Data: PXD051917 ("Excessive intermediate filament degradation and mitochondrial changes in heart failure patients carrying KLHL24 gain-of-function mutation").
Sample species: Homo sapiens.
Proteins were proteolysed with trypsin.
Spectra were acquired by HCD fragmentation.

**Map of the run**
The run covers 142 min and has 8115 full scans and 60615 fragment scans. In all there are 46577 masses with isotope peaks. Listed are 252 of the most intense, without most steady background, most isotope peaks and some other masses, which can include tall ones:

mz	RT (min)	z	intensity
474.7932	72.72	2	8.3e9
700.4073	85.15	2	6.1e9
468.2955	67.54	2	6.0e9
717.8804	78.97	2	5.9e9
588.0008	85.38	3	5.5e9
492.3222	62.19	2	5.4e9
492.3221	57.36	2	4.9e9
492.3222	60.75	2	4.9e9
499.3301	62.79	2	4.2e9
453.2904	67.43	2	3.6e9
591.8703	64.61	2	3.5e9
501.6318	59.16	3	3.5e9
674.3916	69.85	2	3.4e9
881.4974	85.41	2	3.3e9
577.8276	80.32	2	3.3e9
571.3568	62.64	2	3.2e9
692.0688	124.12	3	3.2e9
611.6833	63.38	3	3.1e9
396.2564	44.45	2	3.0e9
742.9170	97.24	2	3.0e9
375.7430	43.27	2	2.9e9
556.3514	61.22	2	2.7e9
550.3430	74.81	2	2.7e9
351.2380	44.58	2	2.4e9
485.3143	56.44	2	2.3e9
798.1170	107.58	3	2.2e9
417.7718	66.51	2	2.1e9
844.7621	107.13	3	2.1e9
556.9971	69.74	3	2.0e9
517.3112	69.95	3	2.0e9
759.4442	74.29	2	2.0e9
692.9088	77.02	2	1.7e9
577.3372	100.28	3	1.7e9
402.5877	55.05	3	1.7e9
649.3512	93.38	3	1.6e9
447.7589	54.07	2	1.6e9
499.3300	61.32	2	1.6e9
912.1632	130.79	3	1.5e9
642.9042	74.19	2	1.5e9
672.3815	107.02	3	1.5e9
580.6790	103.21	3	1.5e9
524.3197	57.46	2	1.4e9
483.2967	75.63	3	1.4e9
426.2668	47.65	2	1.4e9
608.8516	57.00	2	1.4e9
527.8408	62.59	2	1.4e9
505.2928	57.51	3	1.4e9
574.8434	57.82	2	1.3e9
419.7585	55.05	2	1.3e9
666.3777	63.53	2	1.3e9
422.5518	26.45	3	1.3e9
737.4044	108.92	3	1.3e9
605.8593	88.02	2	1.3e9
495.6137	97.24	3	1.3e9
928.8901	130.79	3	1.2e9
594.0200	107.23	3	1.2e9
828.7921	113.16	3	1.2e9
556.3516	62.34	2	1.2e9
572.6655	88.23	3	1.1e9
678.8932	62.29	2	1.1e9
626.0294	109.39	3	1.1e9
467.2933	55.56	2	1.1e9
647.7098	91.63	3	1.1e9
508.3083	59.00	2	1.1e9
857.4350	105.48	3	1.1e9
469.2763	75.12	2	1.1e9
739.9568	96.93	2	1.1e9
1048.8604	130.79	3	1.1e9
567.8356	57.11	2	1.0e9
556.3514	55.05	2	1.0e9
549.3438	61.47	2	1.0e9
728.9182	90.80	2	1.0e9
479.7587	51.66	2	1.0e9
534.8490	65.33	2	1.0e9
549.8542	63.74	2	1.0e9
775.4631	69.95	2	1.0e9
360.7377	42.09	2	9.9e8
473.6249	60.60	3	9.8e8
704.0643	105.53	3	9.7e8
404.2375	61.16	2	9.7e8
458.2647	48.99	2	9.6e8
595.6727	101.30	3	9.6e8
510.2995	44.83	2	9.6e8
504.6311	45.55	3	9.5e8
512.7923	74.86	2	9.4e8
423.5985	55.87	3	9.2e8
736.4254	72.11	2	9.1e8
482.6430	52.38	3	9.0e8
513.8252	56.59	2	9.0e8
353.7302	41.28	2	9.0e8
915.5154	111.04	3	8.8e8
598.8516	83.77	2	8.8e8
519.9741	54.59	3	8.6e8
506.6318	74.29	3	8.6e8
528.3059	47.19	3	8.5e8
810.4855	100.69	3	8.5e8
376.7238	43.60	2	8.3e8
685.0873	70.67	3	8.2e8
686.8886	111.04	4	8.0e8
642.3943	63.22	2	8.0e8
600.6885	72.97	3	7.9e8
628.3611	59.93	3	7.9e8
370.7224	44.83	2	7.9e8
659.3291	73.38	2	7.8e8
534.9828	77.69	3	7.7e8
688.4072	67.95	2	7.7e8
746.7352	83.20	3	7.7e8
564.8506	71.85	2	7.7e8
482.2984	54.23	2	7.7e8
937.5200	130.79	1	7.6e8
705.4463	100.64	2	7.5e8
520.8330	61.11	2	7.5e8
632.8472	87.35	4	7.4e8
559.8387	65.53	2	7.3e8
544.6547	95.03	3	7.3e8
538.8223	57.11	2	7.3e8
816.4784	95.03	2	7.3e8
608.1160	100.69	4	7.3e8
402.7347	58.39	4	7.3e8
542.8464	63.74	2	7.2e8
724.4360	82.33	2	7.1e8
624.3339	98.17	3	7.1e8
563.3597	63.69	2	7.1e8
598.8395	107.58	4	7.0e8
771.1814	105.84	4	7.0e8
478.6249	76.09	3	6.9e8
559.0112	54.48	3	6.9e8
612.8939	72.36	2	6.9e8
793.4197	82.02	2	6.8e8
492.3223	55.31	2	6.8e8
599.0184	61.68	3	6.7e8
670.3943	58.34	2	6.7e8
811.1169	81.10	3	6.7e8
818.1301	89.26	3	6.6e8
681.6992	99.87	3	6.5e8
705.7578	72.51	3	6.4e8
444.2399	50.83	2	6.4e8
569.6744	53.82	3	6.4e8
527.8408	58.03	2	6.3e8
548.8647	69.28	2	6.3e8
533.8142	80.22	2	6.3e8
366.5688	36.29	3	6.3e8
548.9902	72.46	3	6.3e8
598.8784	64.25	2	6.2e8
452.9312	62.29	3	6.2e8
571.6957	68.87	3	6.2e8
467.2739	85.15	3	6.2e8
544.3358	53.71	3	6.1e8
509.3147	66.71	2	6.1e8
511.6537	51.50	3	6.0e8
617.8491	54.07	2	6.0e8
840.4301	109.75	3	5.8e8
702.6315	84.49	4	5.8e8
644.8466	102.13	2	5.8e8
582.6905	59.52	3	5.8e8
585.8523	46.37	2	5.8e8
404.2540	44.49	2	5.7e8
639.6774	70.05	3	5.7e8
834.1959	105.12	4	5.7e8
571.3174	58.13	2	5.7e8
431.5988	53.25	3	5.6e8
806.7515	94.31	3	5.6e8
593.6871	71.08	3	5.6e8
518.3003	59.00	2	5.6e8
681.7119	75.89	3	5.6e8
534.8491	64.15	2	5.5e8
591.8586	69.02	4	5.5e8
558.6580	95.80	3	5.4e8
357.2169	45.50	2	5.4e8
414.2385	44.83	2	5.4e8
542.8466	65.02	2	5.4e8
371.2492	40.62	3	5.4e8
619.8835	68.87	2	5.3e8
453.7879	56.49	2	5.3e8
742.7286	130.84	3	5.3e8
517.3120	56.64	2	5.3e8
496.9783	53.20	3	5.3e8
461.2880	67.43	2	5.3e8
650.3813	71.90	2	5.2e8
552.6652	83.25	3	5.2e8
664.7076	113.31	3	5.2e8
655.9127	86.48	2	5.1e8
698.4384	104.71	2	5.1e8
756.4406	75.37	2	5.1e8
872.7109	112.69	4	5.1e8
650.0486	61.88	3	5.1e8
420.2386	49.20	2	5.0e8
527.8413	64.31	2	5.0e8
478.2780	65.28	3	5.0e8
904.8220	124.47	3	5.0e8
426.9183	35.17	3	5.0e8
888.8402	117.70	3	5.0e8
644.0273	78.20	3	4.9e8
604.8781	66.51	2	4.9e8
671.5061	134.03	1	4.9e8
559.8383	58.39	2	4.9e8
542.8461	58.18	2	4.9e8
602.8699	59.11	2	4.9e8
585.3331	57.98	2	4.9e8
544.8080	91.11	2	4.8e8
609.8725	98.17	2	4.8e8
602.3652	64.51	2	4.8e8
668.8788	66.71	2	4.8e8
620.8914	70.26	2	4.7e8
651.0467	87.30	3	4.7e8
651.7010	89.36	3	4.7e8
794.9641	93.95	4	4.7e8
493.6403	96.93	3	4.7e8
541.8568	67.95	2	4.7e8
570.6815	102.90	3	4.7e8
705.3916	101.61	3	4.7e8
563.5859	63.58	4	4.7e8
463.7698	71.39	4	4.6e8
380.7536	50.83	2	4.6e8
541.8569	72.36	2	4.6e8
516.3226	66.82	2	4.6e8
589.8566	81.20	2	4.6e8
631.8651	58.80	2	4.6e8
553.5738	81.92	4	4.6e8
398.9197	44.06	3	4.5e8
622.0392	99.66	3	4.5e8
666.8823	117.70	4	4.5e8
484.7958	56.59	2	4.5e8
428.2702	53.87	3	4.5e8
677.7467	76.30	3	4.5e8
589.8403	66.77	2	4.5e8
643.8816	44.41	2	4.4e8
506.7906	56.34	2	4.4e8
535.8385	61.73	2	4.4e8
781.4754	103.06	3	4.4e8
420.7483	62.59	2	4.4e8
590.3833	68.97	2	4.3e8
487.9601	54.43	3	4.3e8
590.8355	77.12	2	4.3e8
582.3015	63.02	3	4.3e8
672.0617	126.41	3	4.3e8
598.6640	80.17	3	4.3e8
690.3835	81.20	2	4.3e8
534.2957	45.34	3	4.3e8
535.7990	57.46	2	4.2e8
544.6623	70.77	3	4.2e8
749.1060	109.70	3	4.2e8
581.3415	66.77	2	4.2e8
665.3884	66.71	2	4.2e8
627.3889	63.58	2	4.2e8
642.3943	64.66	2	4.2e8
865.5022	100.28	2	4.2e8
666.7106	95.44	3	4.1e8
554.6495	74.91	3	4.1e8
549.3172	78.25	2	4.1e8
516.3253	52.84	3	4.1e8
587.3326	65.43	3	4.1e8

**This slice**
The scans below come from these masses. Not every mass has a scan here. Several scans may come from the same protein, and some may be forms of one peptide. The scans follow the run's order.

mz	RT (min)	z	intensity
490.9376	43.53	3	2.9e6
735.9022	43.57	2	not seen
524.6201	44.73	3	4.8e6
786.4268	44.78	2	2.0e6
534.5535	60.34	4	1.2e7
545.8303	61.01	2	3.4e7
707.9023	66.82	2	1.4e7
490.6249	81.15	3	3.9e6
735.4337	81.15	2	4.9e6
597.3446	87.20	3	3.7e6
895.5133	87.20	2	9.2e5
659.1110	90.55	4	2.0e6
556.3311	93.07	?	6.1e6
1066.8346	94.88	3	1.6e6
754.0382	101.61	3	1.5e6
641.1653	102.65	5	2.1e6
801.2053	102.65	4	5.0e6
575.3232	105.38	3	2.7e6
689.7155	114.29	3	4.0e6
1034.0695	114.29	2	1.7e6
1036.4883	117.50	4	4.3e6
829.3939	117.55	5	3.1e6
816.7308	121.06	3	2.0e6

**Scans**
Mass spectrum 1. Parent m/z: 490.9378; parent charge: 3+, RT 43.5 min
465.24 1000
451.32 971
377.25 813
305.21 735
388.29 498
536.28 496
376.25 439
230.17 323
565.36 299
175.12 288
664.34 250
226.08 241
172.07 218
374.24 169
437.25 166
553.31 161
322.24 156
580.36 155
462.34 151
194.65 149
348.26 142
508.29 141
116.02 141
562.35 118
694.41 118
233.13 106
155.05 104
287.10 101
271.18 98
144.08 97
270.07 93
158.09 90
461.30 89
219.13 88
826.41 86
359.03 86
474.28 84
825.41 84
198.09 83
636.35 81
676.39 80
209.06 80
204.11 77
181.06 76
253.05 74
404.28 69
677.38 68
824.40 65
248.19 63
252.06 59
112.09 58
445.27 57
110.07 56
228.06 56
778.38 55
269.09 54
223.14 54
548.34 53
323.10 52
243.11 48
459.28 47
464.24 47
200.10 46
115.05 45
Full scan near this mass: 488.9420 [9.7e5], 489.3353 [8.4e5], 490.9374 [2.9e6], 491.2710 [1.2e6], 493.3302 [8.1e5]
Top hit: (tmtpro)-C(cam)AQNQNK(tmtpro) (almost certain)
Source protein: ATP synthase mitochondrial F1 complex assembly factor 1 (ATPAF1, Q5TC12)
Annotated peaks:
| m/z | ion |
|---|---|
| 451.32 | y(1) |
| 565.36 | y(2) |
| 465.24 | b(1) |
| 536.28 | b(2) |
| 664.34 | b(3) |
| 778.38 | b(4) |
| 548.34 | y(2)-NH3 |
| 676.39 | y(3)-NH3 |
| 437.25 | a(1) |
| 508.29 | a(2) |
| 636.35 | a(3) |
| 305.21 | whole tag |

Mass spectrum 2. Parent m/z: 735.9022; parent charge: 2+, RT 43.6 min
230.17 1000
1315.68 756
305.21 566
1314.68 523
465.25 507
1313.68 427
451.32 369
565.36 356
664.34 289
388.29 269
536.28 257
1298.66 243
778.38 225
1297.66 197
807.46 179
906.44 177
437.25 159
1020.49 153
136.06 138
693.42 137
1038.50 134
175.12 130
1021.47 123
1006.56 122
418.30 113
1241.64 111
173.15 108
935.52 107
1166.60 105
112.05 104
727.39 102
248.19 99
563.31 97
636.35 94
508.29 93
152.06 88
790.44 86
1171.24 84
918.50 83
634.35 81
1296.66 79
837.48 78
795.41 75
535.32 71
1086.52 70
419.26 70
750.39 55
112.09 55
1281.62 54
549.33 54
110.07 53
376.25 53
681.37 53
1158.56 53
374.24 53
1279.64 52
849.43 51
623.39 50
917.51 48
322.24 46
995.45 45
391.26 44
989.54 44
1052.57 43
Same neutral mass as scan 1, in a different charge state and at about the same time. The peaks in common include scan 1's b(1), b(2), b(3), b(4), y(1) and y(2).
Top hit: (tmtpro)-C(cam)AQNQNK(tmtpro) (almost certain)
Source protein: ATP synthase mitochondrial F1 complex assembly factor 1 (ATPAF1, Q5TC12)
Annotated peaks:
| m/z | ion |
|---|---|
| 451.32 | y(1) |
| 565.36 | y(2) |
| 693.42 | y(3) |
| 807.46 | y(4) |
| 935.52 | y(5) |
| 1006.56 | y(6) |
| 465.25 | b(1) |
| 536.28 | b(2) |
| 664.34 | b(3) |
| 778.38 | b(4) |
| 906.44 | b(5) |
| 1020.49 | b(6) |
| 790.44 | y(4)-NH3 |
| 918.50 | y(5)-NH3 |
| 989.54 | y(6)-NH3 |
| 437.25 | a(1) |
| 508.29 | a(2) |
| 636.35 | a(3) |
| 750.39 | a(4) |
| 727.39 | p-NH3++ |
| 305.21 | whole tag |

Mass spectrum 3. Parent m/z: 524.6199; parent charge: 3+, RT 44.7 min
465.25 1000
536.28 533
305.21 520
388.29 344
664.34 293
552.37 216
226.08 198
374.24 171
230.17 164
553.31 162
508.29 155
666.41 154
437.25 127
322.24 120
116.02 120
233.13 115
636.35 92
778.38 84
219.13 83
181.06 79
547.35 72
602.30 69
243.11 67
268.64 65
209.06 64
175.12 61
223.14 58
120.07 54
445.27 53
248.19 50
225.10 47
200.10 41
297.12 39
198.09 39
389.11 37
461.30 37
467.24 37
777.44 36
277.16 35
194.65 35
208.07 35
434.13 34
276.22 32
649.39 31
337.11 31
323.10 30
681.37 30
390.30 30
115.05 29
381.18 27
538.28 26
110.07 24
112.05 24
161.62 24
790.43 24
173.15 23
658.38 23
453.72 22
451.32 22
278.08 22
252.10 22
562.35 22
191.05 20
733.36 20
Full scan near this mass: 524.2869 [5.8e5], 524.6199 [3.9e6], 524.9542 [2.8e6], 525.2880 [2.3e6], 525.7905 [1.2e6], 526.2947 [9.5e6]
Against scan 1, this peptide measures about 101.05 Da heavier. The peaks in common include that scan's b(1), b(2), b(3) and b(4). Moved by the same mass: scan 1's y(1) to 552.37 (y(2) here), y(2) to 666.41 (y(3) here).
Top hit: (tmtpro)-C(cam)AQNQNK(tmtpro)T (almost certain)
Source protein: ATP synthase mitochondrial F1 complex assembly factor 1 (ATPAF1, Q5TC12)
Annotated peaks:
| m/z | ion |
|---|---|
| 120.07 | y(1) |
| 552.37 | y(2) |
| 666.41 | y(3) |
| 465.25 | b(1) |
| 536.28 | b(2) |
| 664.34 | b(3) |
| 778.38 | b(4) |
| 649.39 | y(3)-NH3 |
| 777.44 | y(4)-NH3 |
| 437.25 | a(1) |
| 508.29 | a(2) |
| 636.35 | a(3) |
| 200.10 | int AQ |
| 243.11 | int QN |
| 547.35 | int NK(tmtpro) |
| 305.21 | whole tag |

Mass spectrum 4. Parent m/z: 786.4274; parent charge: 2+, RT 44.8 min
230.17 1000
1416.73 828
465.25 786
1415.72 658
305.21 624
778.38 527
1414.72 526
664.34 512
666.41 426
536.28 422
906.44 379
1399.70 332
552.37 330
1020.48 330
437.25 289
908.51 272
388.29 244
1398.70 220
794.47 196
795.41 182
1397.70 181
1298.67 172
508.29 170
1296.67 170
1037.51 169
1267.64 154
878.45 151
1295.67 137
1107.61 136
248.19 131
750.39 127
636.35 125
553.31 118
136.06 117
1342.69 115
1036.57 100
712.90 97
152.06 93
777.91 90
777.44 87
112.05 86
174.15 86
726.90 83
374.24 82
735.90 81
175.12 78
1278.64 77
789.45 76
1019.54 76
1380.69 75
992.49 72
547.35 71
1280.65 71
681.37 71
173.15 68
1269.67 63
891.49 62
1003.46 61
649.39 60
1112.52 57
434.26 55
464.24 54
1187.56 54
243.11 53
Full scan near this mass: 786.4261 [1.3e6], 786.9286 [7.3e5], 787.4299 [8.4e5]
The same neutral mass as scan 3, in a different charge state and at about the same time. Shared peaks include scan 3's b(1), b(2), b(3), b(4), y(2) and y(3).
Top hit: (tmtpro)-C(cam)AQNQNK(tmtpro)T (almost certain)
Source protein: ATP synthase mitochondrial F1 complex assembly factor 1 (ATPAF1, Q5TC12)
Annotated peaks:
| m/z | ion |
|---|---|
| 552.37 | y(2) |
| 666.41 | y(3) |
| 794.47 | y(4) |
| 908.51 | y(5) |
| 1036.57 | y(6) |
| 1107.61 | y(7) |
| 465.25 | b(1) |
| 536.28 | b(2) |
| 664.34 | b(3) |
| 778.38 | b(4) |
| 906.44 | b(5) |
| 1020.48 | b(6) |
| 726.90 | b(7)++ |
| 649.39 | y(3)-NH3 |
| 777.44 | y(4)-NH3 |
| 891.49 | y(5)-NH3 |
| 1019.54 | y(6)-NH3 |
| 1003.46 | b(6)-NH3 |
| 437.25 | a(1) |
| 508.29 | a(2) |
| 636.35 | a(3) |
| 750.39 | a(4) |
| 878.45 | a(5) |
| 992.49 | a(6) |
| 777.91 | p-NH3++ |
| 243.11 | int QN |
| 547.35 | int NK(tmtpro) |
| 789.45 | int NQNK(tmtpro) |
| 305.21 | whole tag |

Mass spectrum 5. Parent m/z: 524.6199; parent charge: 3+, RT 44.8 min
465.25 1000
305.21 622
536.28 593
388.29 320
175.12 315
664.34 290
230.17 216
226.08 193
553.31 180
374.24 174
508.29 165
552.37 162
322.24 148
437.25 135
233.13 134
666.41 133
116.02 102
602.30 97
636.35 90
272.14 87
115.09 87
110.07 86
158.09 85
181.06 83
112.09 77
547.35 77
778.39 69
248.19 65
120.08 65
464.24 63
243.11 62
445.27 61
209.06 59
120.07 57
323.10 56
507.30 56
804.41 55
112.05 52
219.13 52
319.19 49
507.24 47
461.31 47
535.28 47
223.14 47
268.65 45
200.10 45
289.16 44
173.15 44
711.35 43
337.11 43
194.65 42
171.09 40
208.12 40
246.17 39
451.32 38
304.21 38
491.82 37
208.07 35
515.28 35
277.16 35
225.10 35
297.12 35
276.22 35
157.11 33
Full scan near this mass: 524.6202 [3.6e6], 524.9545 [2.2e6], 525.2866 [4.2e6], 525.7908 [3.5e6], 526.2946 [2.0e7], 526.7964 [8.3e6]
Same precursor as scan 3 and at about the same time. Recurring here: that scan's b(1), b(2), b(3), b(4), y(1), y(2) and y(3).
Top hit: (tmtpro)-C(cam)AQNQNK(tmtpro)T (almost certain)
Source protein: ATP synthase mitochondrial F1 complex assembly factor 1 (ATPAF1, Q5TC12)
Annotated peaks:
| m/z | ion |
|---|---|
| 120.07 | y(1) |
| 552.37 | y(2) |
| 666.41 | y(3) |
| 465.25 | b(1) |
| 536.28 | b(2) |
| 664.34 | b(3) |
| 778.39 | b(4) |
| 437.25 | a(1) |
| 508.29 | a(2) |
| 636.35 | a(3) |
| 305.21 | whole tag |

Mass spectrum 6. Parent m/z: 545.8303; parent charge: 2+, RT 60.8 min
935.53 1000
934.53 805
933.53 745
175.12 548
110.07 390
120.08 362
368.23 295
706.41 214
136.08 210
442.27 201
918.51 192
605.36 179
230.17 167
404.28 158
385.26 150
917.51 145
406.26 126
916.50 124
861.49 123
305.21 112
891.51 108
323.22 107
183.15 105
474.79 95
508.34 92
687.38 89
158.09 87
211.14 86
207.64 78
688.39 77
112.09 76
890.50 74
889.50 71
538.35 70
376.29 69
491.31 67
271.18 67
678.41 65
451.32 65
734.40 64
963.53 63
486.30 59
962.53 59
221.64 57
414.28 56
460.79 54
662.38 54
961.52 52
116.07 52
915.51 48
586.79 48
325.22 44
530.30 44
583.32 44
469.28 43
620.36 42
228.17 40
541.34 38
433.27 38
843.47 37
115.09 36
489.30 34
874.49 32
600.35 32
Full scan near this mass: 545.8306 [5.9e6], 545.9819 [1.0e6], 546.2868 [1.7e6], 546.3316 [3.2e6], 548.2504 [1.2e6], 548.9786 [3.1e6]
Top hit: (tmtpro)-VSNTPLR (almost certain)
Source protein: Paralemmin-1 (PALM, O75781)
Annotated peaks:
| m/z | ion |
|---|---|
| 175.12 | y(1) |
| 385.26 | y(3) |
| 486.30 | y(4) |
| 600.35 | y(5) |
| 687.38 | y(6) |
| 404.28 | b(1) |
| 491.31 | b(2) |
| 605.36 | b(3) |
| 706.41 | b(4) |
| 158.09 | y(1)-NH3 |
| 271.18 | y(2)-NH3 |
| 368.23 | y(3)-NH3 |
| 469.28 | y(4)-NH3 |
| 583.32 | y(5)-NH3 |
| 688.39 | b(4)-H2O |
| 376.29 | a(1) |
| 678.41 | a(4) |
| 112.09 | R-NH3 immonium |
| 305.21 | whole tag |

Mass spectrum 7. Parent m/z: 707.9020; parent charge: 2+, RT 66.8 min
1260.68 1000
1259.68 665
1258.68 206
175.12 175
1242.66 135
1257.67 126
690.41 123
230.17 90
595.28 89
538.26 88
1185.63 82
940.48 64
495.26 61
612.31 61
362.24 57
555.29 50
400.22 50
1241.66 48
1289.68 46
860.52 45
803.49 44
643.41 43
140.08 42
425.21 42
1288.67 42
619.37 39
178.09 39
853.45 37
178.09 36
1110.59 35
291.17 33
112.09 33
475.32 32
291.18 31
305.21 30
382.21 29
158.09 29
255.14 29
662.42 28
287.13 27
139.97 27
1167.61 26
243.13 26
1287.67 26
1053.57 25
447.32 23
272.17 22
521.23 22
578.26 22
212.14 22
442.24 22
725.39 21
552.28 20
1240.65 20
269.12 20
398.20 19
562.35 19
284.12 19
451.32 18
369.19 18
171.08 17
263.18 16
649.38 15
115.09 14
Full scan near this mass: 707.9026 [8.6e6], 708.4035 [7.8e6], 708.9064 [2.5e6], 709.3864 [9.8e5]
Top hit: (tmtpro)-GISGAIGP(ox)P(ox)GPR (more likely than not)
Source protein: Collagen alpha-1(XII) chain (COL12A1, Q99715), if the peptide is right
Annotated peaks:
| m/z | ion |
|---|---|
| 175.12 | y(1) |
| 272.17 | y(2) |
| 442.24 | y(4) |
| 555.29 | y(5) |
| 612.31 | y(6) |
| 725.39 | y(7) |
| 853.45 | y(9) |
| 940.48 | y(10) |
| 1053.57 | y(11) |
| 362.24 | b(1) |
| 475.32 | b(2) |
| 562.35 | b(3) |
| 619.37 | b(4) |
| 690.41 | b(5) |
| 803.49 | b(6) |
| 860.52 | b(7) |
| 158.09 | y(1)-NH3 |
| 255.14 | y(2)-NH3 |
| 425.21 | y(4)-NH3 |
| 538.26 | y(5)-NH3 |
| 595.28 | y(6)-NH3 |
| 447.32 | a(2) |
| 662.42 | a(5) |
| 284.12 | int GP(ox)P(ox) |
| 112.09 | R-NH3 immonium |
| 305.21 | whole tag |

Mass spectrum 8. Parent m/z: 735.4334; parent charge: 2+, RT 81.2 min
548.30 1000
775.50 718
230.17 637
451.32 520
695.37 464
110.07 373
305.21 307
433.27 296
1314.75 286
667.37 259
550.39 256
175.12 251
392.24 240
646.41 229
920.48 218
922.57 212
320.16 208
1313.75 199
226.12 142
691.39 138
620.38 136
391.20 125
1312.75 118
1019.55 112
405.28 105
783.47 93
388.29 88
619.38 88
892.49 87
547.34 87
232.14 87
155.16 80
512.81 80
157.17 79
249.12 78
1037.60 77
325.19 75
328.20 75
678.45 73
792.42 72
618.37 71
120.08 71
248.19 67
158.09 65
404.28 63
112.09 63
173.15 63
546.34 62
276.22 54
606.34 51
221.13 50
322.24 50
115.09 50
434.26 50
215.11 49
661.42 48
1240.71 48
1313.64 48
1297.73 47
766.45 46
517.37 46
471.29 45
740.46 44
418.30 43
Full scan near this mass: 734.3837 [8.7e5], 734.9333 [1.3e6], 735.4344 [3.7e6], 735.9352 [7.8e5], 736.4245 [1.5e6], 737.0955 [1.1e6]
Top hit: (tmtpro)-QDFPQVK(tmtpro) (almost certain)
Source protein: Required for meiotic nuclear division protein 1 homolog (RMND1, Q9NWS8)
Annotated peaks:
| m/z | ion |
|---|---|
| 451.32 | y(1) |
| 550.39 | y(2) |
| 678.45 | y(3) |
| 775.50 | y(4) |
| 922.57 | y(5) |
| 1037.60 | y(6) |
| 433.27 | b(1) |
| 548.30 | b(2) |
| 695.37 | b(3) |
| 792.42 | b(4) |
| 920.48 | b(5) |
| 1019.55 | b(6) |
| 661.42 | y(3)-NH3 |
| 405.28 | a(1) |
| 667.37 | a(3) |
| 892.49 | a(5) |
| 226.12 | int PQ |
| 325.19 | int PQV |
| 120.08 | F immonium |
| 305.21 | whole tag |

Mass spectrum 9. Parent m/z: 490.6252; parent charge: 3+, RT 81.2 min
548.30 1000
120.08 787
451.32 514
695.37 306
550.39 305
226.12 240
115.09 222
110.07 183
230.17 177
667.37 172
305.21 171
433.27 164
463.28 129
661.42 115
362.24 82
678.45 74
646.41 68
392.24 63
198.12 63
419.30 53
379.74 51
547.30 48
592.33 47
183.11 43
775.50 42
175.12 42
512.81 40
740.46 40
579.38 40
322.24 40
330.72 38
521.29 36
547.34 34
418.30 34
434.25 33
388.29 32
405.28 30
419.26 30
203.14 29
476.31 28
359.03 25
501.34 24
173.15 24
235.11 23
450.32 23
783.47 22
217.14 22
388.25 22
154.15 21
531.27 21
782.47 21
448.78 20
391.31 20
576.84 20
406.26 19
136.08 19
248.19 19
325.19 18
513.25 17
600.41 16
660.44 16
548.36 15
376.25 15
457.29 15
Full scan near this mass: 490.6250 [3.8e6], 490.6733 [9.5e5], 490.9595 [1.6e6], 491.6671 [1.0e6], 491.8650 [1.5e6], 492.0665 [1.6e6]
Same neutral mass as scan 8, at another charge and at about the same time. Shared peaks include that scan's b(1), b(2), b(3), y(1), y(2), y(3) and y(4).
Top hit: (tmtpro)-QDFPQVK(tmtpro) (almost certain)
Source protein: Required for meiotic nuclear division protein 1 homolog (RMND1, Q9NWS8)
Annotated peaks:
| m/z | ion |
|---|---|
| 451.32 | y(1) |
| 550.39 | y(2) |
| 678.45 | y(3) |
| 775.50 | y(4) |
| 388.25 | y(4)++ |
| 433.27 | b(1) |
| 548.30 | b(2) |
| 695.37 | b(3) |
| 660.44 | y(3)-H2O |
| 661.42 | y(3)-NH3 |
| 379.74 | y(4)-NH3++ |
| 531.27 | b(2)-NH3 |
| 405.28 | a(1) |
| 667.37 | a(3) |
| 198.12 | int PQ-CO |
| 226.12 | int PQ |
| 325.19 | int PQV |
| 120.08 | F immonium |
| 305.21 | whole tag |

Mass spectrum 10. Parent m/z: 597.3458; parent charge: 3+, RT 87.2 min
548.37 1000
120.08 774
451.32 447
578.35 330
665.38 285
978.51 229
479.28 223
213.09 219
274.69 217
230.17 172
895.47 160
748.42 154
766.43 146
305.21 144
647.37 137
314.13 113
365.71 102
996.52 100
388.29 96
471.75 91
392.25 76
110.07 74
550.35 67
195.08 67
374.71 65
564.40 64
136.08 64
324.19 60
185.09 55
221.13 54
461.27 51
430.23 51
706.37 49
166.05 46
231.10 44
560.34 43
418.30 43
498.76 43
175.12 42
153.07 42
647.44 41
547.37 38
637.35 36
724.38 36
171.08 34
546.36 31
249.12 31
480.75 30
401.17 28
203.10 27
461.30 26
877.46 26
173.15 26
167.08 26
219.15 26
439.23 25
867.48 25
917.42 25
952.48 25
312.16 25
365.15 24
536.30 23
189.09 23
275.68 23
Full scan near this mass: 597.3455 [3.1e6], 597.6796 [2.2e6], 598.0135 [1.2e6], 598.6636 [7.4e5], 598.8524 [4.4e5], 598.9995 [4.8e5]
Top hit: (tmtpro)-SSVSTETFVPK(tmtpro) (almost certain)
Source protein: Required for meiotic nuclear division protein 1 homolog (RMND1, Q9NWS8)
Annotated peaks:
| m/z | ion |
|---|---|
| 451.32 | y(1) |
| 548.37 | y(2) |
| 274.69 | y(2)++ |
| 647.44 | y(3) |
| 392.25 | b(1) |
| 479.28 | b(2) |
| 578.35 | b(3) |
| 665.38 | b(4) |
| 766.43 | b(5) |
| 895.47 | b(6) |
| 996.52 | b(7) |
| 461.27 | b(2)-H2O |
| 560.34 | b(3)-H2O |
| 647.37 | b(4)-H2O |
| 748.42 | b(5)-H2O |
| 877.46 | b(6)-H2O |
| 978.51 | b(7)-H2O |
| 550.35 | a(3) |
| 867.48 | a(6) |
| 171.08 | int ST-H2O |
| 189.09 | int ST |
| 203.10 | int TE-CO |
| 213.09 | int TE-H2O |
| 221.13 | int TF-CO |
| 231.10 | int TE |
| 249.12 | int TF |
| 120.08 | F immonium |
| 305.21 | whole tag |

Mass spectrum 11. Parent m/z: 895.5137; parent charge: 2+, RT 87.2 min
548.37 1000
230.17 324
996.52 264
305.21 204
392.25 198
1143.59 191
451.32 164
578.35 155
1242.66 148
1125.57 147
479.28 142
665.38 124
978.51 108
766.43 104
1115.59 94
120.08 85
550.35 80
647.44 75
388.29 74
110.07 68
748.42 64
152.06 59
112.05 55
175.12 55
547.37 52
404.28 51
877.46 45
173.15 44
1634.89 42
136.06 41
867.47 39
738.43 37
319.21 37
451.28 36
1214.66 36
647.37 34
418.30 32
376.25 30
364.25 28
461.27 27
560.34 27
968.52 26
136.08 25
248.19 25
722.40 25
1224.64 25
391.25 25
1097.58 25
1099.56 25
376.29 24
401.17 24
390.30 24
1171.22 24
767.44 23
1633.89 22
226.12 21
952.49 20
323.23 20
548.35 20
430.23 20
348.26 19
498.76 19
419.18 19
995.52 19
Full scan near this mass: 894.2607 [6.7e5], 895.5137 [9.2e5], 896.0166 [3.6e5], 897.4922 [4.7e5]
Same neutral mass as scan 10, in a different charge state and at about the same time. The peaks in common include scan 10's b(2), b(3), b(4), b(5), b(7), y(1), y(2) and y(3).
Top hit: (tmtpro)-SSVSTETFVPK(tmtpro) (almost certain)
Source protein: Required for meiotic nuclear division protein 1 homolog (RMND1, Q9NWS8)
Annotated peaks:
| m/z | ion |
|---|---|
| 451.32 | y(1) |
| 548.37 | y(2) |
| 647.44 | y(3) |
| 392.25 | b(1) |
| 479.28 | b(2) |
| 578.35 | b(3) |
| 665.38 | b(4) |
| 766.43 | b(5) |
| 996.52 | b(7) |
| 1143.59 | b(8) |
| 1242.66 | b(9) |
| 461.27 | b(2)-H2O |
| 560.34 | b(3)-H2O |
| 647.37 | b(4)-H2O |
| 748.42 | b(5)-H2O |
| 877.46 | b(6)-H2O |
| 978.51 | b(7)-H2O |
| 1125.57 | b(8)-H2O |
| 1224.64 | b(9)-H2O |
| 364.25 | a(1) |
| 451.28 | a(2) |
| 550.35 | a(3) |
| 738.43 | a(5) |
| 968.52 | a(7) |
| 1115.59 | a(8) |
| 1214.66 | a(9) |
| 419.18 | int STET |
| 120.08 | F immonium |
| 305.21 | whole tag |

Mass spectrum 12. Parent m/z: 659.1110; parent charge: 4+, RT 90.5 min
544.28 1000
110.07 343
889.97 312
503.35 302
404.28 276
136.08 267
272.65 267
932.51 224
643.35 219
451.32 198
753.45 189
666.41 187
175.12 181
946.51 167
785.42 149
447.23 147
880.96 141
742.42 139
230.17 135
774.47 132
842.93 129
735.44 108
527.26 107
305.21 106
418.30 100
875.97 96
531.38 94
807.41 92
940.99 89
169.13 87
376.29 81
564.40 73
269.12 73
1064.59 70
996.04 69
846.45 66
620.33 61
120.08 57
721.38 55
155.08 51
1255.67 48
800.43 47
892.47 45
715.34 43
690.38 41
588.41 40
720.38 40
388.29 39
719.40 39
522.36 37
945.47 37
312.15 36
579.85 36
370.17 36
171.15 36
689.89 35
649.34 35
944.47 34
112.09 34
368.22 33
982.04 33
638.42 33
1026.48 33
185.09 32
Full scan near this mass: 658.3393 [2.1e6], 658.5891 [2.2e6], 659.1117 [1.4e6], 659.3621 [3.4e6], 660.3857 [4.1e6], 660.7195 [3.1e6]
Top hit: (tmtpro)-VVYSPVDGTRPSESIVVPGNTR (almost certain)
Source protein: Collagen alpha-1(XII) chain (COL12A1, Q99715)
Annotated peaks:
| m/z | ion |
|---|---|
| 175.12 | y(1) |
| 447.23 | y(4) |
| 544.28 | y(5) |
| 272.65 | y(5)++ |
| 643.35 | y(6) |
| 742.42 | y(7) |
| 1255.67 | y(12) |
| 785.42 | y(15)++ |
| 842.93 | y(16)++ |
| 892.47 | y(17)++ |
| 940.99 | y(18)++ |
| 404.28 | b(1) |
| 503.35 | b(2) |
| 666.41 | b(3) |
| 753.45 | b(4) |
| 1064.59 | b(7) |
| 689.89 | b(10)++ |
| 846.45 | b(13)++ |
| 889.97 | b(14)++ |
| 946.51 | b(15)++ |
| 996.04 | b(16)++ |
| 527.26 | y(5)-NH3 |
| 735.44 | b(4)-H2O |
| 880.96 | b(14)-H2O++ |
| 376.29 | a(1) |
| 638.42 | a(3) |
| 155.08 | int PG |
| 185.09 | int SP |
| 269.12 | int PGN |
| 312.15 | int PVD |
| 370.17 | int PGNT |
| 112.09 | R-NH3 immonium |
| 136.08 | Y immonium |
| 305.21 | whole tag |
Another precursor seems to contribute: (tmtpro)-ILAGDVETHAEM(ox)VHSAFQAQR (4+), giving b(2) 531.38, y(5) 649.34, y(6) 720.38, b(5) 774.47, y(7) 807.41, y(8) 944.47

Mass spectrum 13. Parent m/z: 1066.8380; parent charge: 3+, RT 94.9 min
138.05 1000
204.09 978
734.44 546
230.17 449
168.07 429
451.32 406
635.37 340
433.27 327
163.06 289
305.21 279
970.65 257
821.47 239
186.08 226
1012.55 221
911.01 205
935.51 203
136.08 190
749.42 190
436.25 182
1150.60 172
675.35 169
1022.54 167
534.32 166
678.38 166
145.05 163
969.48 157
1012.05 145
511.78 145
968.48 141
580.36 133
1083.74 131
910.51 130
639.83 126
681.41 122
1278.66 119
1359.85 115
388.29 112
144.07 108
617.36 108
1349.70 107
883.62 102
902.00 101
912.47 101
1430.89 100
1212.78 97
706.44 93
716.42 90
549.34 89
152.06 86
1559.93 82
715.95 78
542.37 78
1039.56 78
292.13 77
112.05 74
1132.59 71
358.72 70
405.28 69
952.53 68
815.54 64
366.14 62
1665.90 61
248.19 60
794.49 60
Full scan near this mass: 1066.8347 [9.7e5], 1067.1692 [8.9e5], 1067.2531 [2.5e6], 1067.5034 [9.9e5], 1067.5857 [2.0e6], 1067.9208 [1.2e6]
Top hit: (tmtpro)-MLEAYN(HexNAc2Hex6)LTEK(tmtpro) (highly likely)
Source protein: Collagen alpha-1(XII) chain (COL12A1, Q99715)
Annotated peaks:
| m/z | ion |
|---|---|
| 451.32 | y(1) |
| 580.36 | y(2) |
| 681.41 | y(3) |
| 794.49 | y(4) |
| 436.25 | b(1) |
| 549.34 | b(2) |
| 678.38 | b(3) |
| 749.42 | b(4) |
| 912.47 | b(5) |
| 138.05 | oxonium HexNAc fragment |
| 144.07 | oxonium HexNAc fragment |
| 168.07 | oxonium HexNAc-2H2O |
| 186.08 | oxonium HexNAc-H2O |
| 204.09 | oxonium HexNAc |
| 366.14 | oxonium HexHexNAc |
| 910.51 | Y0++ |
| 1012.05 | Y1++ |
| 136.08 | Y immonium |
| 305.21 | whole tag |
| 911.01 | Y0++ iso1 |
| 1012.55 | Y1++ iso1 |

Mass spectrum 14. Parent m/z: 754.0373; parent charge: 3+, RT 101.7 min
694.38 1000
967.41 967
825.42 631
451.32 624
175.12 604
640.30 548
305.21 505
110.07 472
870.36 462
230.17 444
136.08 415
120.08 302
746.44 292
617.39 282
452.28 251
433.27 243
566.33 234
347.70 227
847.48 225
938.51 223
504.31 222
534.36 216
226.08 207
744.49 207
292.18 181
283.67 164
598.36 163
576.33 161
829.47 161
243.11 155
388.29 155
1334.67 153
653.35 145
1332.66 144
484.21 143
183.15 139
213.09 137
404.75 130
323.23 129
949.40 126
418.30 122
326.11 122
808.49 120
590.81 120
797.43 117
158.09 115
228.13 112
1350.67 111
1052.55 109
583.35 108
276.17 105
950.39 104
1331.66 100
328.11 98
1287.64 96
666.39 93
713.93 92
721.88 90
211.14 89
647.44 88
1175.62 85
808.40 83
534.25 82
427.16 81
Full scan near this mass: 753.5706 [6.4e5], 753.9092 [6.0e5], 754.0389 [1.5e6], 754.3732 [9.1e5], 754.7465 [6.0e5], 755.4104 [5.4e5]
Top hit: (tmtpro)-FNQMLNQIPN(deam)DYQSSR (highly likely)
Source protein: Collagen alpha-1(XII) chain (COL12A1, Q99715)
Annotated peaks:
| m/z | ion |
|---|---|
| 175.12 | y(1) |
| 640.30 | y(5) |
| 870.36 | y(7) |
| 967.41 | y(8) |
| 484.21 | y(8)++ |
| 452.28 | b(1) |
| 566.33 | b(2) |
| 694.38 | b(3) |
| 825.42 | b(4) |
| 938.51 | b(5) |
| 1052.55 | b(6) |
| 158.09 | y(1)-NH3 |
| 949.40 | y(8)-H2O |
| 950.39 | y(8)-NH3 |
| 808.40 | b(4)-NH3 |
| 666.39 | a(3) |
| 797.43 | a(4) |
| 183.15 | int IP-CO |
| 211.14 | int IP |
| 213.09 | int PN(deam) |
| 228.13 | int LN |
| 243.11 | int NQ |
| 328.11 | int PN(deam)D |
| 120.08 | F immonium |
| 136.08 | Y immonium |
| 305.21 | whole tag |

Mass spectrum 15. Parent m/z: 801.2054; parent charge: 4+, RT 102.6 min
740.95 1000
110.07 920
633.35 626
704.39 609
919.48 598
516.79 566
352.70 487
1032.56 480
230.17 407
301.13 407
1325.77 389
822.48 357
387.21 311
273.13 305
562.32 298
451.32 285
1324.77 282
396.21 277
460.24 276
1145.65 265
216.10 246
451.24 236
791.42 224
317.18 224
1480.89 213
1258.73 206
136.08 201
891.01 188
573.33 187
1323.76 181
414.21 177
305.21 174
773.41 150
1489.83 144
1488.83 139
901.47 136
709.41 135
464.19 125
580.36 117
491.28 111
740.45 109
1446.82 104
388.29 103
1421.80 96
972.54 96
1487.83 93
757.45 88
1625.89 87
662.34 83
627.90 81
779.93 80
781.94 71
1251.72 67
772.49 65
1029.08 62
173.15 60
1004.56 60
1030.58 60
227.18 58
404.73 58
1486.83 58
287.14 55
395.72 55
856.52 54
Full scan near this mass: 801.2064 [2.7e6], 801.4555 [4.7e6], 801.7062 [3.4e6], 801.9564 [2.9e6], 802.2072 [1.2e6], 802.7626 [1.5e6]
Top hit: (tmtpro)-GEAAASQLILYHYPELK(tmtpro)EEK(tmtpro) (almost certain)
Source protein: ATP synthase mitochondrial F1 complex assembly factor 1 (ATPAF1, Q5TC12)
Annotated peaks:
| m/z | ion |
|---|---|
| 451.32 | y(1) |
| 580.36 | y(2) |
| 709.41 | y(3) |
| 627.90 | y(5)++ |
| 1480.89 | y(7) |
| 740.95 | y(7)++ |
| 822.48 | y(8)++ |
| 891.01 | y(9)++ |
| 972.54 | y(10)++ |
| 1029.08 | y(11)++ |
| 491.28 | b(2) |
| 562.32 | b(3) |
| 633.35 | b(4) |
| 704.39 | b(5) |
| 791.42 | b(6) |
| 919.48 | b(7) |
| 1032.56 | b(8) |
| 1145.65 | b(9) |
| 1258.73 | b(10) |
| 1421.80 | b(11) |
| 779.93 | b(12)++ |
| 773.41 | b(6)-H2O |
| 901.47 | b(7)-H2O |
| 1004.56 | a(8) |
| 216.10 | int SQ |
| 227.18 | int LI |
| 273.13 | int YH-CO |
| 287.14 | int ASQ |
| 301.13 | int YH |
| 414.21 | int LYH |
| 464.19 | int YHY |
| 772.49 | int PELK(tmtpro) |
| 1030.58 | int PELK(tmtpro)EE |
| 110.07 | H immonium |
| 136.08 | Y immonium |
| 305.21 | whole tag |

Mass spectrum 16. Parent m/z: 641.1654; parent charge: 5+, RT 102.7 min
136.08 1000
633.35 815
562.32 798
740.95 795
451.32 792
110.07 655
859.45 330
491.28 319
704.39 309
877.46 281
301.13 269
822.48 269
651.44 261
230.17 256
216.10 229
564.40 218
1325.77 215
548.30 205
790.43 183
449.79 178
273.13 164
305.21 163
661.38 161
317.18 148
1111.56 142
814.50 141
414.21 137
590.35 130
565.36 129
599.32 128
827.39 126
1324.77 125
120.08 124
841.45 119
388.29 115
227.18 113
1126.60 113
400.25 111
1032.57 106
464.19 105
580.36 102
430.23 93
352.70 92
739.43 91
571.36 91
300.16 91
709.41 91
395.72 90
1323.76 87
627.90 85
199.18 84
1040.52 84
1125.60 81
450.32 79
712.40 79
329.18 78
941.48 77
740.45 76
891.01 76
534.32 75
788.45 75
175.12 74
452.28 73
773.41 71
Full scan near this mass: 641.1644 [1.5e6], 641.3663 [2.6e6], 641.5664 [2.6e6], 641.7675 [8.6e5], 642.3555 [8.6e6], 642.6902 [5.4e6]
The same neutral mass as scan 15, in a different charge state and at about the same time. Recurring here: scan 15's b(8), y(1), y(2), y(3), y(5)++, y(7)++, y(8)++ and y(9)++.
Top hit: (tmtpro)-GEAAASQLILYHYPELK(tmtpro)EEK(tmtpro) (almost certain)
Source protein: ATP synthase mitochondrial F1 complex assembly factor 1 (ATPAF1, Q5TC12)
Annotated peaks:
| m/z | ion |
|---|---|
| 451.32 | y(1) |
| 580.36 | y(2) |
| 709.41 | y(3) |
| 571.36 | y(4)++ |
| 627.90 | y(5)++ |
| 740.95 | y(7)++ |
| 822.48 | y(8)++ |
| 891.01 | y(9)++ |
| 491.28 | b(2) |
| 562.32 | b(3) |
| 633.35 | b(4) |
| 704.39 | b(5) |
| 1032.57 | b(8) |
| 773.41 | b(6)-H2O |
| 534.32 | a(3) |
| 199.18 | int LI-CO |
| 216.10 | int SQ |
| 227.18 | int LI |
| 273.13 | int YH-CO |
| 301.13 | int YH |
| 329.18 | int SQL |
| 414.21 | int LYH |
| 464.19 | int YHY |
| 110.07 | H immonium |
| 136.08 | Y immonium |
| 305.21 | whole tag |

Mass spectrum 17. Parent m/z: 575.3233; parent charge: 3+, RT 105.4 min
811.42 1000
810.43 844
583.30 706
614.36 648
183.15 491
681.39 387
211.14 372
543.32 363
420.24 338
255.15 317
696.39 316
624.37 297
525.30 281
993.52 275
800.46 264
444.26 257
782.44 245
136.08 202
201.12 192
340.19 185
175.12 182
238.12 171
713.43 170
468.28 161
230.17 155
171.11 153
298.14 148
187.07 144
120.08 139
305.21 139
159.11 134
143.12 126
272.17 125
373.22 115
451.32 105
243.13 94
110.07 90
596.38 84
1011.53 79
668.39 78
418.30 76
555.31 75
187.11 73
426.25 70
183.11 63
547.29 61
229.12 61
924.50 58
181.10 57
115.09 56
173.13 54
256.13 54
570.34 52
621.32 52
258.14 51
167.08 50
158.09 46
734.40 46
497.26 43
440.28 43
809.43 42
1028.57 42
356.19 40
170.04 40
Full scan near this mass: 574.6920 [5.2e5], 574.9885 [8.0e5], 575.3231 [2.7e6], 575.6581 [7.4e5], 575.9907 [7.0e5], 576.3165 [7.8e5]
Top hit: (tmtpro)-DYIDISVAVATPR (almost certain)
Source protein: Dihydrolipoyllysine-residue succinyltransferase component of 2-oxoglutarate dehydrogenase complex, mitochondrial (DLST, P36957)
Annotated peaks:
| m/z | ion |
|---|---|
| 175.12 | y(1) |
| 272.17 | y(2) |
| 373.22 | y(3) |
| 444.26 | y(4) |
| 543.32 | y(5) |
| 614.36 | y(6) |
| 713.43 | y(7) |
| 800.46 | y(8) |
| 1028.57 | y(10) |
| 420.24 | b(1) |
| 583.30 | b(2) |
| 696.39 | b(3) |
| 811.42 | b(4) |
| 924.50 | b(5) |
| 1011.53 | b(6) |
| 158.09 | y(1)-NH3 |
| 255.15 | y(2)-NH3 |
| 356.19 | y(3)-NH3 |
| 426.25 | y(4)-H2O |
| 993.52 | b(6)-H2O |
| 555.31 | a(2) |
| 668.39 | a(3) |
| 143.12 | int VA-CO |
| 159.11 | int SV-CO |
| 171.11 | int VA |
| 173.13 | int IS-CO |
| 183.11 | int IS-H2O |
| 187.11 | int SV |
| 201.12 | int IS |
| 229.12 | int ID |
| 258.14 | int SVA |
| 136.08 | Y immonium |
| 305.21 | whole tag |

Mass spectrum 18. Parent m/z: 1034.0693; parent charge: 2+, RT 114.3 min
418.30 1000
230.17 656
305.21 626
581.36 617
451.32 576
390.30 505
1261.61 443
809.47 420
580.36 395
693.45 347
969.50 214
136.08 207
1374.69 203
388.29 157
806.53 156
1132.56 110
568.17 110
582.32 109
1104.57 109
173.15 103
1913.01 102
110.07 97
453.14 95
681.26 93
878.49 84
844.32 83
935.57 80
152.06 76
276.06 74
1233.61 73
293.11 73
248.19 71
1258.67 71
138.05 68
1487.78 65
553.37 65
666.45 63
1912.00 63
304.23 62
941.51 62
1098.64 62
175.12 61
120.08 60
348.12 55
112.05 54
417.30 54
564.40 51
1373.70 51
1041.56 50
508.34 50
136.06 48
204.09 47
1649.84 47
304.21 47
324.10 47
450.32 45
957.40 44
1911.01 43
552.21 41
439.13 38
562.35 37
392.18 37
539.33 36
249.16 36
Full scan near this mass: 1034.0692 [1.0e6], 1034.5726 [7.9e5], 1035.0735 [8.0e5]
Top hit: (tmtpro)-IYIDC(cam)YEIIEK(tmtpro) (almost certain)
Source protein: Collagen alpha-1(XII) chain (COL12A1, Q99715)
Annotated peaks:
| m/z | ion |
|---|---|
| 451.32 | y(1) |
| 580.36 | y(2) |
| 693.45 | y(3) |
| 806.53 | y(4) |
| 935.57 | y(5) |
| 1098.64 | y(6) |
| 1258.67 | y(7) |
| 1373.70 | y(8) |
| 1649.84 | y(10) |
| 418.30 | b(1) |
| 581.36 | b(2) |
| 809.47 | b(4) |
| 969.50 | b(5) |
| 1132.56 | b(6) |
| 1261.61 | b(7) |
| 1374.69 | b(8) |
| 1487.78 | b(9) |
| 562.35 | y(2)-H2O |
| 390.30 | a(1) |
| 553.37 | a(2) |
| 666.45 | a(3) |
| 941.51 | a(5) |
| 1104.57 | a(6) |
| 1233.61 | a(7) |
| 276.06 | int DC(cam) |
| 293.11 | int YE |
| 324.10 | int C(cam)Y |
| 392.18 | int YID |
| 439.13 | int DC(cam)Y |
| 453.14 | int C(cam)YE |
| 552.21 | int YIDC(cam) |
| 568.17 | int DC(cam)YE |
| 136.08 | Y immonium |
| 305.21 | whole tag |

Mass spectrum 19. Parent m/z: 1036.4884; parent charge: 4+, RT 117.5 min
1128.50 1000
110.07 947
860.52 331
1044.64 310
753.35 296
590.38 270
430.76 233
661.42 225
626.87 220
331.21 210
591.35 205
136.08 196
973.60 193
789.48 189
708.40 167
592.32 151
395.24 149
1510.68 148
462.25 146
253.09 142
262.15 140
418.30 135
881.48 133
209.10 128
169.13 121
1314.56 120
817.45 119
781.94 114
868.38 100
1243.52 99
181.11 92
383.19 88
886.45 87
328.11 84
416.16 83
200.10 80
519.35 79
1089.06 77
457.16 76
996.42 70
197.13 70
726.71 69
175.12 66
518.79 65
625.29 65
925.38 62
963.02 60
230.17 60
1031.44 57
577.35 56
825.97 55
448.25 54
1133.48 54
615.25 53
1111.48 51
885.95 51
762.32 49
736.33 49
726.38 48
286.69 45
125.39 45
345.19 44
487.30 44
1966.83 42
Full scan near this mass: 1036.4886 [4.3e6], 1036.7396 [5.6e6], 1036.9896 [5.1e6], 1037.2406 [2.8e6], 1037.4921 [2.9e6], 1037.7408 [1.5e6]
Top hit: (tmtpro)-ITAAQALAHAYFAQYHDPDDEPVADPYDQSFESR (almost certain)
Source protein: Mitogen-activated protein kinase 14 (MAPK14, Q16539)
Annotated peaks:
| m/z | ion |
|---|---|
| 175.12 | y(1) |
| 262.15 | y(2) |
| 625.29 | y(5) |
| 753.35 | y(6) |
| 868.38 | y(7) |
| 1031.44 | y(8) |
| 1128.50 | y(9) |
| 1243.52 | y(10) |
| 1314.56 | y(11) |
| 1510.68 | y(13) |
| 1966.83 | y(17) |
| 418.30 | b(1) |
| 519.35 | b(2) |
| 590.38 | b(3) |
| 661.42 | b(4) |
| 789.48 | b(5) |
| 860.52 | b(6) |
| 973.60 | b(7) |
| 1044.64 | b(8) |
| 591.35 | b(9)++ |
| 626.87 | b(10)++ |
| 708.40 | b(11)++ |
| 781.94 | b(12)++ |
| 817.45 | b(13)++ |
| 881.48 | b(14)++ |
| 963.02 | b(15)++ |
| 1089.06 | b(17)++ |
| 726.38 | b(17)+++ |
| 736.33 | y(6)-NH3 |
| 1111.48 | y(9)-NH3 |
| 169.13 | int PV-CO |
| 181.11 | int AH-CO |
| 197.13 | int PV |
| 200.10 | int AQ |
| 209.10 | int AH |
| 253.09 | int HD |
| 328.11 | int DPD |
| 383.19 | int PVAD |
| 416.16 | int YHD |
| 457.16 | int PDDE |
| 110.07 | H immonium |
| 136.08 | Y immonium |
| 726.71 | b(17)+++ iso1 |

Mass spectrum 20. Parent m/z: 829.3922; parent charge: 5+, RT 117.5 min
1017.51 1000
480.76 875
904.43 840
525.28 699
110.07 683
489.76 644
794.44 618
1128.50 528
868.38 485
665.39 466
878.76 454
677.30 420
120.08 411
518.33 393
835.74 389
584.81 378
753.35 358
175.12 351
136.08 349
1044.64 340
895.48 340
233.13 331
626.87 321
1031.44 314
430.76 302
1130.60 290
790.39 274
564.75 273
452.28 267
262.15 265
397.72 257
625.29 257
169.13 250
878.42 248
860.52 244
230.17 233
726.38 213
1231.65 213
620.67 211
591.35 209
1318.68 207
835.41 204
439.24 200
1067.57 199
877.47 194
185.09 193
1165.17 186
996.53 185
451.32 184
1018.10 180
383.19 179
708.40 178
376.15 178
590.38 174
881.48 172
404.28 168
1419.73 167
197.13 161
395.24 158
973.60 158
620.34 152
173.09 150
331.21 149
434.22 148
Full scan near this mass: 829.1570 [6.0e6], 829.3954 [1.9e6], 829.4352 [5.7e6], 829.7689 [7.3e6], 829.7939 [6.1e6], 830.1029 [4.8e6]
Same neutral mass as scan 19, at another charge and at about the same time. Recurring here: scan 19's b(17)+++, y(1), y(2), y(5), y(6), y(7), y(8) and y(9).
Top hit: (tmtpro)-ITAAQALAHAYFAQYHDPDDEPVADPYDQSFESR (almost certain)
Source protein: Mitogen-activated protein kinase 14 (MAPK14, Q16539)
Annotated peaks:
| m/z | ion |
|---|---|
| 175.12 | y(1) |
| 262.15 | y(2) |
| 625.29 | y(5) |
| 753.35 | y(6) |
| 868.38 | y(7) |
| 1031.44 | y(8) |
| 1128.50 | y(9) |
| 564.75 | y(9)++ |
| 590.38 | b(3) |
| 860.52 | b(6) |
| 973.60 | b(7) |
| 1044.64 | b(8) |
| 591.35 | b(9)++ |
| 626.87 | b(10)++ |
| 708.40 | b(11)++ |
| 881.48 | b(14)++ |
| 726.38 | b(17)+++ |
| 835.41 | b(20)+++ |
| 878.42 | b(21)+++ |
| 376.15 | int DPY |
| 383.19 | int PVAD |
| 110.07 | H immonium |
| 120.08 | F immonium |
| 136.08 | Y immonium |
| 835.74 | b(20)+++ iso1 |
| 878.76 | b(21)+++ iso1 |
Another precursor seems to contribute: (tmtpro)-VNFETTATSTILNINEC(cam)VR (3+), giving y(3) 434.22, b(2) 518.33, b(3) 665.39, y(5) 677.30, y(6) 790.39, b(4) 794.44, b(5) 895.48, y(7) 904.43, b(6) 996.53, y(8) 1017.51, b(7) 1067.57, y(9) 1130.60, y(10) 1231.65, y(11) 1318.68, y(12) 1419.73

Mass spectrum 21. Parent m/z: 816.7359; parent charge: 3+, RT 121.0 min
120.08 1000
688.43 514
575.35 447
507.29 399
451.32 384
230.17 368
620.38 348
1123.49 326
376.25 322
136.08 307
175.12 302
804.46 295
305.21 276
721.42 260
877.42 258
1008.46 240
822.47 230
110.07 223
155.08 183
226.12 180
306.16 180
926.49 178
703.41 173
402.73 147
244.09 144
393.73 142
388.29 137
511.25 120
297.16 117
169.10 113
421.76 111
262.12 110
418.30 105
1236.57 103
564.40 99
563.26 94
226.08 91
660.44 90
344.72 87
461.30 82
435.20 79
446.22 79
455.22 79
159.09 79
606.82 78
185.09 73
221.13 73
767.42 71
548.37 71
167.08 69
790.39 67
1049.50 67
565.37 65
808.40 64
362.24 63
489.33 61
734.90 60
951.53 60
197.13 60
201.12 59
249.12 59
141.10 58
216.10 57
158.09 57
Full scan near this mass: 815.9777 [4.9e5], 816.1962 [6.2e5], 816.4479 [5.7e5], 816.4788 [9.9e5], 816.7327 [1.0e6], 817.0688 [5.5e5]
Top hit: (tmtpro)-AMLTTFNEIDMSNIQEMR (almost certain)
Source protein: Dihydrolipoyllysine-residue succinyltransferase component of 2-oxoglutarate dehydrogenase complex, mitochondrial (DLST, P36957)
Annotated peaks:
| m/z | ion |
|---|---|
| 175.12 | y(1) |
| 306.16 | y(2) |
| 435.20 | y(3) |
| 563.26 | y(4) |
| 790.39 | y(6) |
| 877.42 | y(7) |
| 1008.46 | y(8) |
| 1123.49 | y(9) |
| 1236.57 | y(10) |
| 376.25 | b(1) |
| 507.29 | b(2) |
| 620.38 | b(3) |
| 721.42 | b(4) |
| 822.47 | b(5) |
| 158.09 | y(1)-NH3 |
| 703.41 | b(4)-H2O |
| 804.46 | b(5)-H2O |
| 951.53 | b(6)-H2O |
| 216.10 | int NE-CO |
| 221.13 | int TF-CO |
| 226.08 | int NE-H2O |
| 244.09 | int NE |
| 249.12 | int TF |
| 262.12 | int FN |
| 120.08 | F immonium |
| 305.21 | whole tag |

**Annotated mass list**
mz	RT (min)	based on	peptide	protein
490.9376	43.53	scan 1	(tmtpro)-C(cam)AQNQNK(tmtpro)	ATPAF1
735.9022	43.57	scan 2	(tmtpro)-C(cam)AQNQNK(tmtpro)	ATPAF1
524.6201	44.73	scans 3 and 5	(tmtpro)-C(cam)AQNQNK(tmtpro)T	ATPAF1
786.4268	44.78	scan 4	(tmtpro)-C(cam)AQNQNK(tmtpro)T	ATPAF1
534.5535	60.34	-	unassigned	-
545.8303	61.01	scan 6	(tmtpro)-VSNTPLR	PALM
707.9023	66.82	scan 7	(tmtpro)-GISGAIGP(ox)P(ox)GPR (uncertain)	COL12A1, if the peptide is right
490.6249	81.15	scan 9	(tmtpro)-QDFPQVK(tmtpro)	RMND1
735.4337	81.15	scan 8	(tmtpro)-QDFPQVK(tmtpro)	RMND1
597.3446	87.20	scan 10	(tmtpro)-SSVSTETFVPK(tmtpro)	RMND1
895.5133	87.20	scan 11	(tmtpro)-SSVSTETFVPK(tmtpro)	RMND1
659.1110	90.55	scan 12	(tmtpro)-VVYSPVDGTRPSESIVVPGNTR	COL12A1
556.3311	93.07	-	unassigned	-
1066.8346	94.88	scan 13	(tmtpro)-MLEAYN(HexNAc2Hex6)LTEK(tmtpro)	COL12A1
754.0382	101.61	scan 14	(tmtpro)-FNQMLNQIPN(deam)DYQSSR	COL12A1
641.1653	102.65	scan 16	(tmtpro)-GEAAASQLILYHYPELK(tmtpro)EEK(tmtpro)	ATPAF1
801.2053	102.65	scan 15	(tmtpro)-GEAAASQLILYHYPELK(tmtpro)EEK(tmtpro)	ATPAF1
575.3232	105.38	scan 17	(tmtpro)-DYIDISVAVATPR	DLST
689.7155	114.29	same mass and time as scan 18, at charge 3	(tmtpro)-IYIDC(cam)YEIIEK(tmtpro)	COL12A1
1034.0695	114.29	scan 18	(tmtpro)-IYIDC(cam)YEIIEK(tmtpro)	COL12A1
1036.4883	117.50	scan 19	(tmtpro)-ITAAQALAHAYFAQYHDPDDEPVADPYDQSFESR	MAPK14
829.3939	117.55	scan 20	(tmtpro)-ITAAQALAHAYFAQYHDPDDEPVADPYDQSFESR	MAPK14
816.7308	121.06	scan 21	(tmtpro)-AMLTTFNEIDMSNIQEMR	DLST

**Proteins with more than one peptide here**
- Scans 1, 2, 3, 4, 5, 15 and 16: 3 peptides of ATP synthase mitochondrial F1 complex assembly factor 1 (ATPAF1, Q5TC12). These scans cover residues 231-250 and 321-328 of its 328 residues.
- Scans 8, 9, 10 and 11: 2 peptides of Required for meiotic nuclear division protein 1 homolog (RMND1, Q9NWS8). These scans cover residues 128-145 of its 449 residues.
- Scans 12, 13, 14 and 18: 4 peptides of Collagen alpha-1(XII) chain (COL12A1, Q99715). These scans cover residues 1966-1987, 2523-2532, 2662-2672 and 2923-2938 of its 3063 residues. Scan 7 may belong here too.
- Scans 17 and 21: 2 peptides of Dihydrolipoyllysine-residue succinyltransferase component of 2-oxoglutarate dehydrogenase complex, mitochondrial (DLST, P36957). These scans cover residues 246-263 and 313-325 of its 453 residues.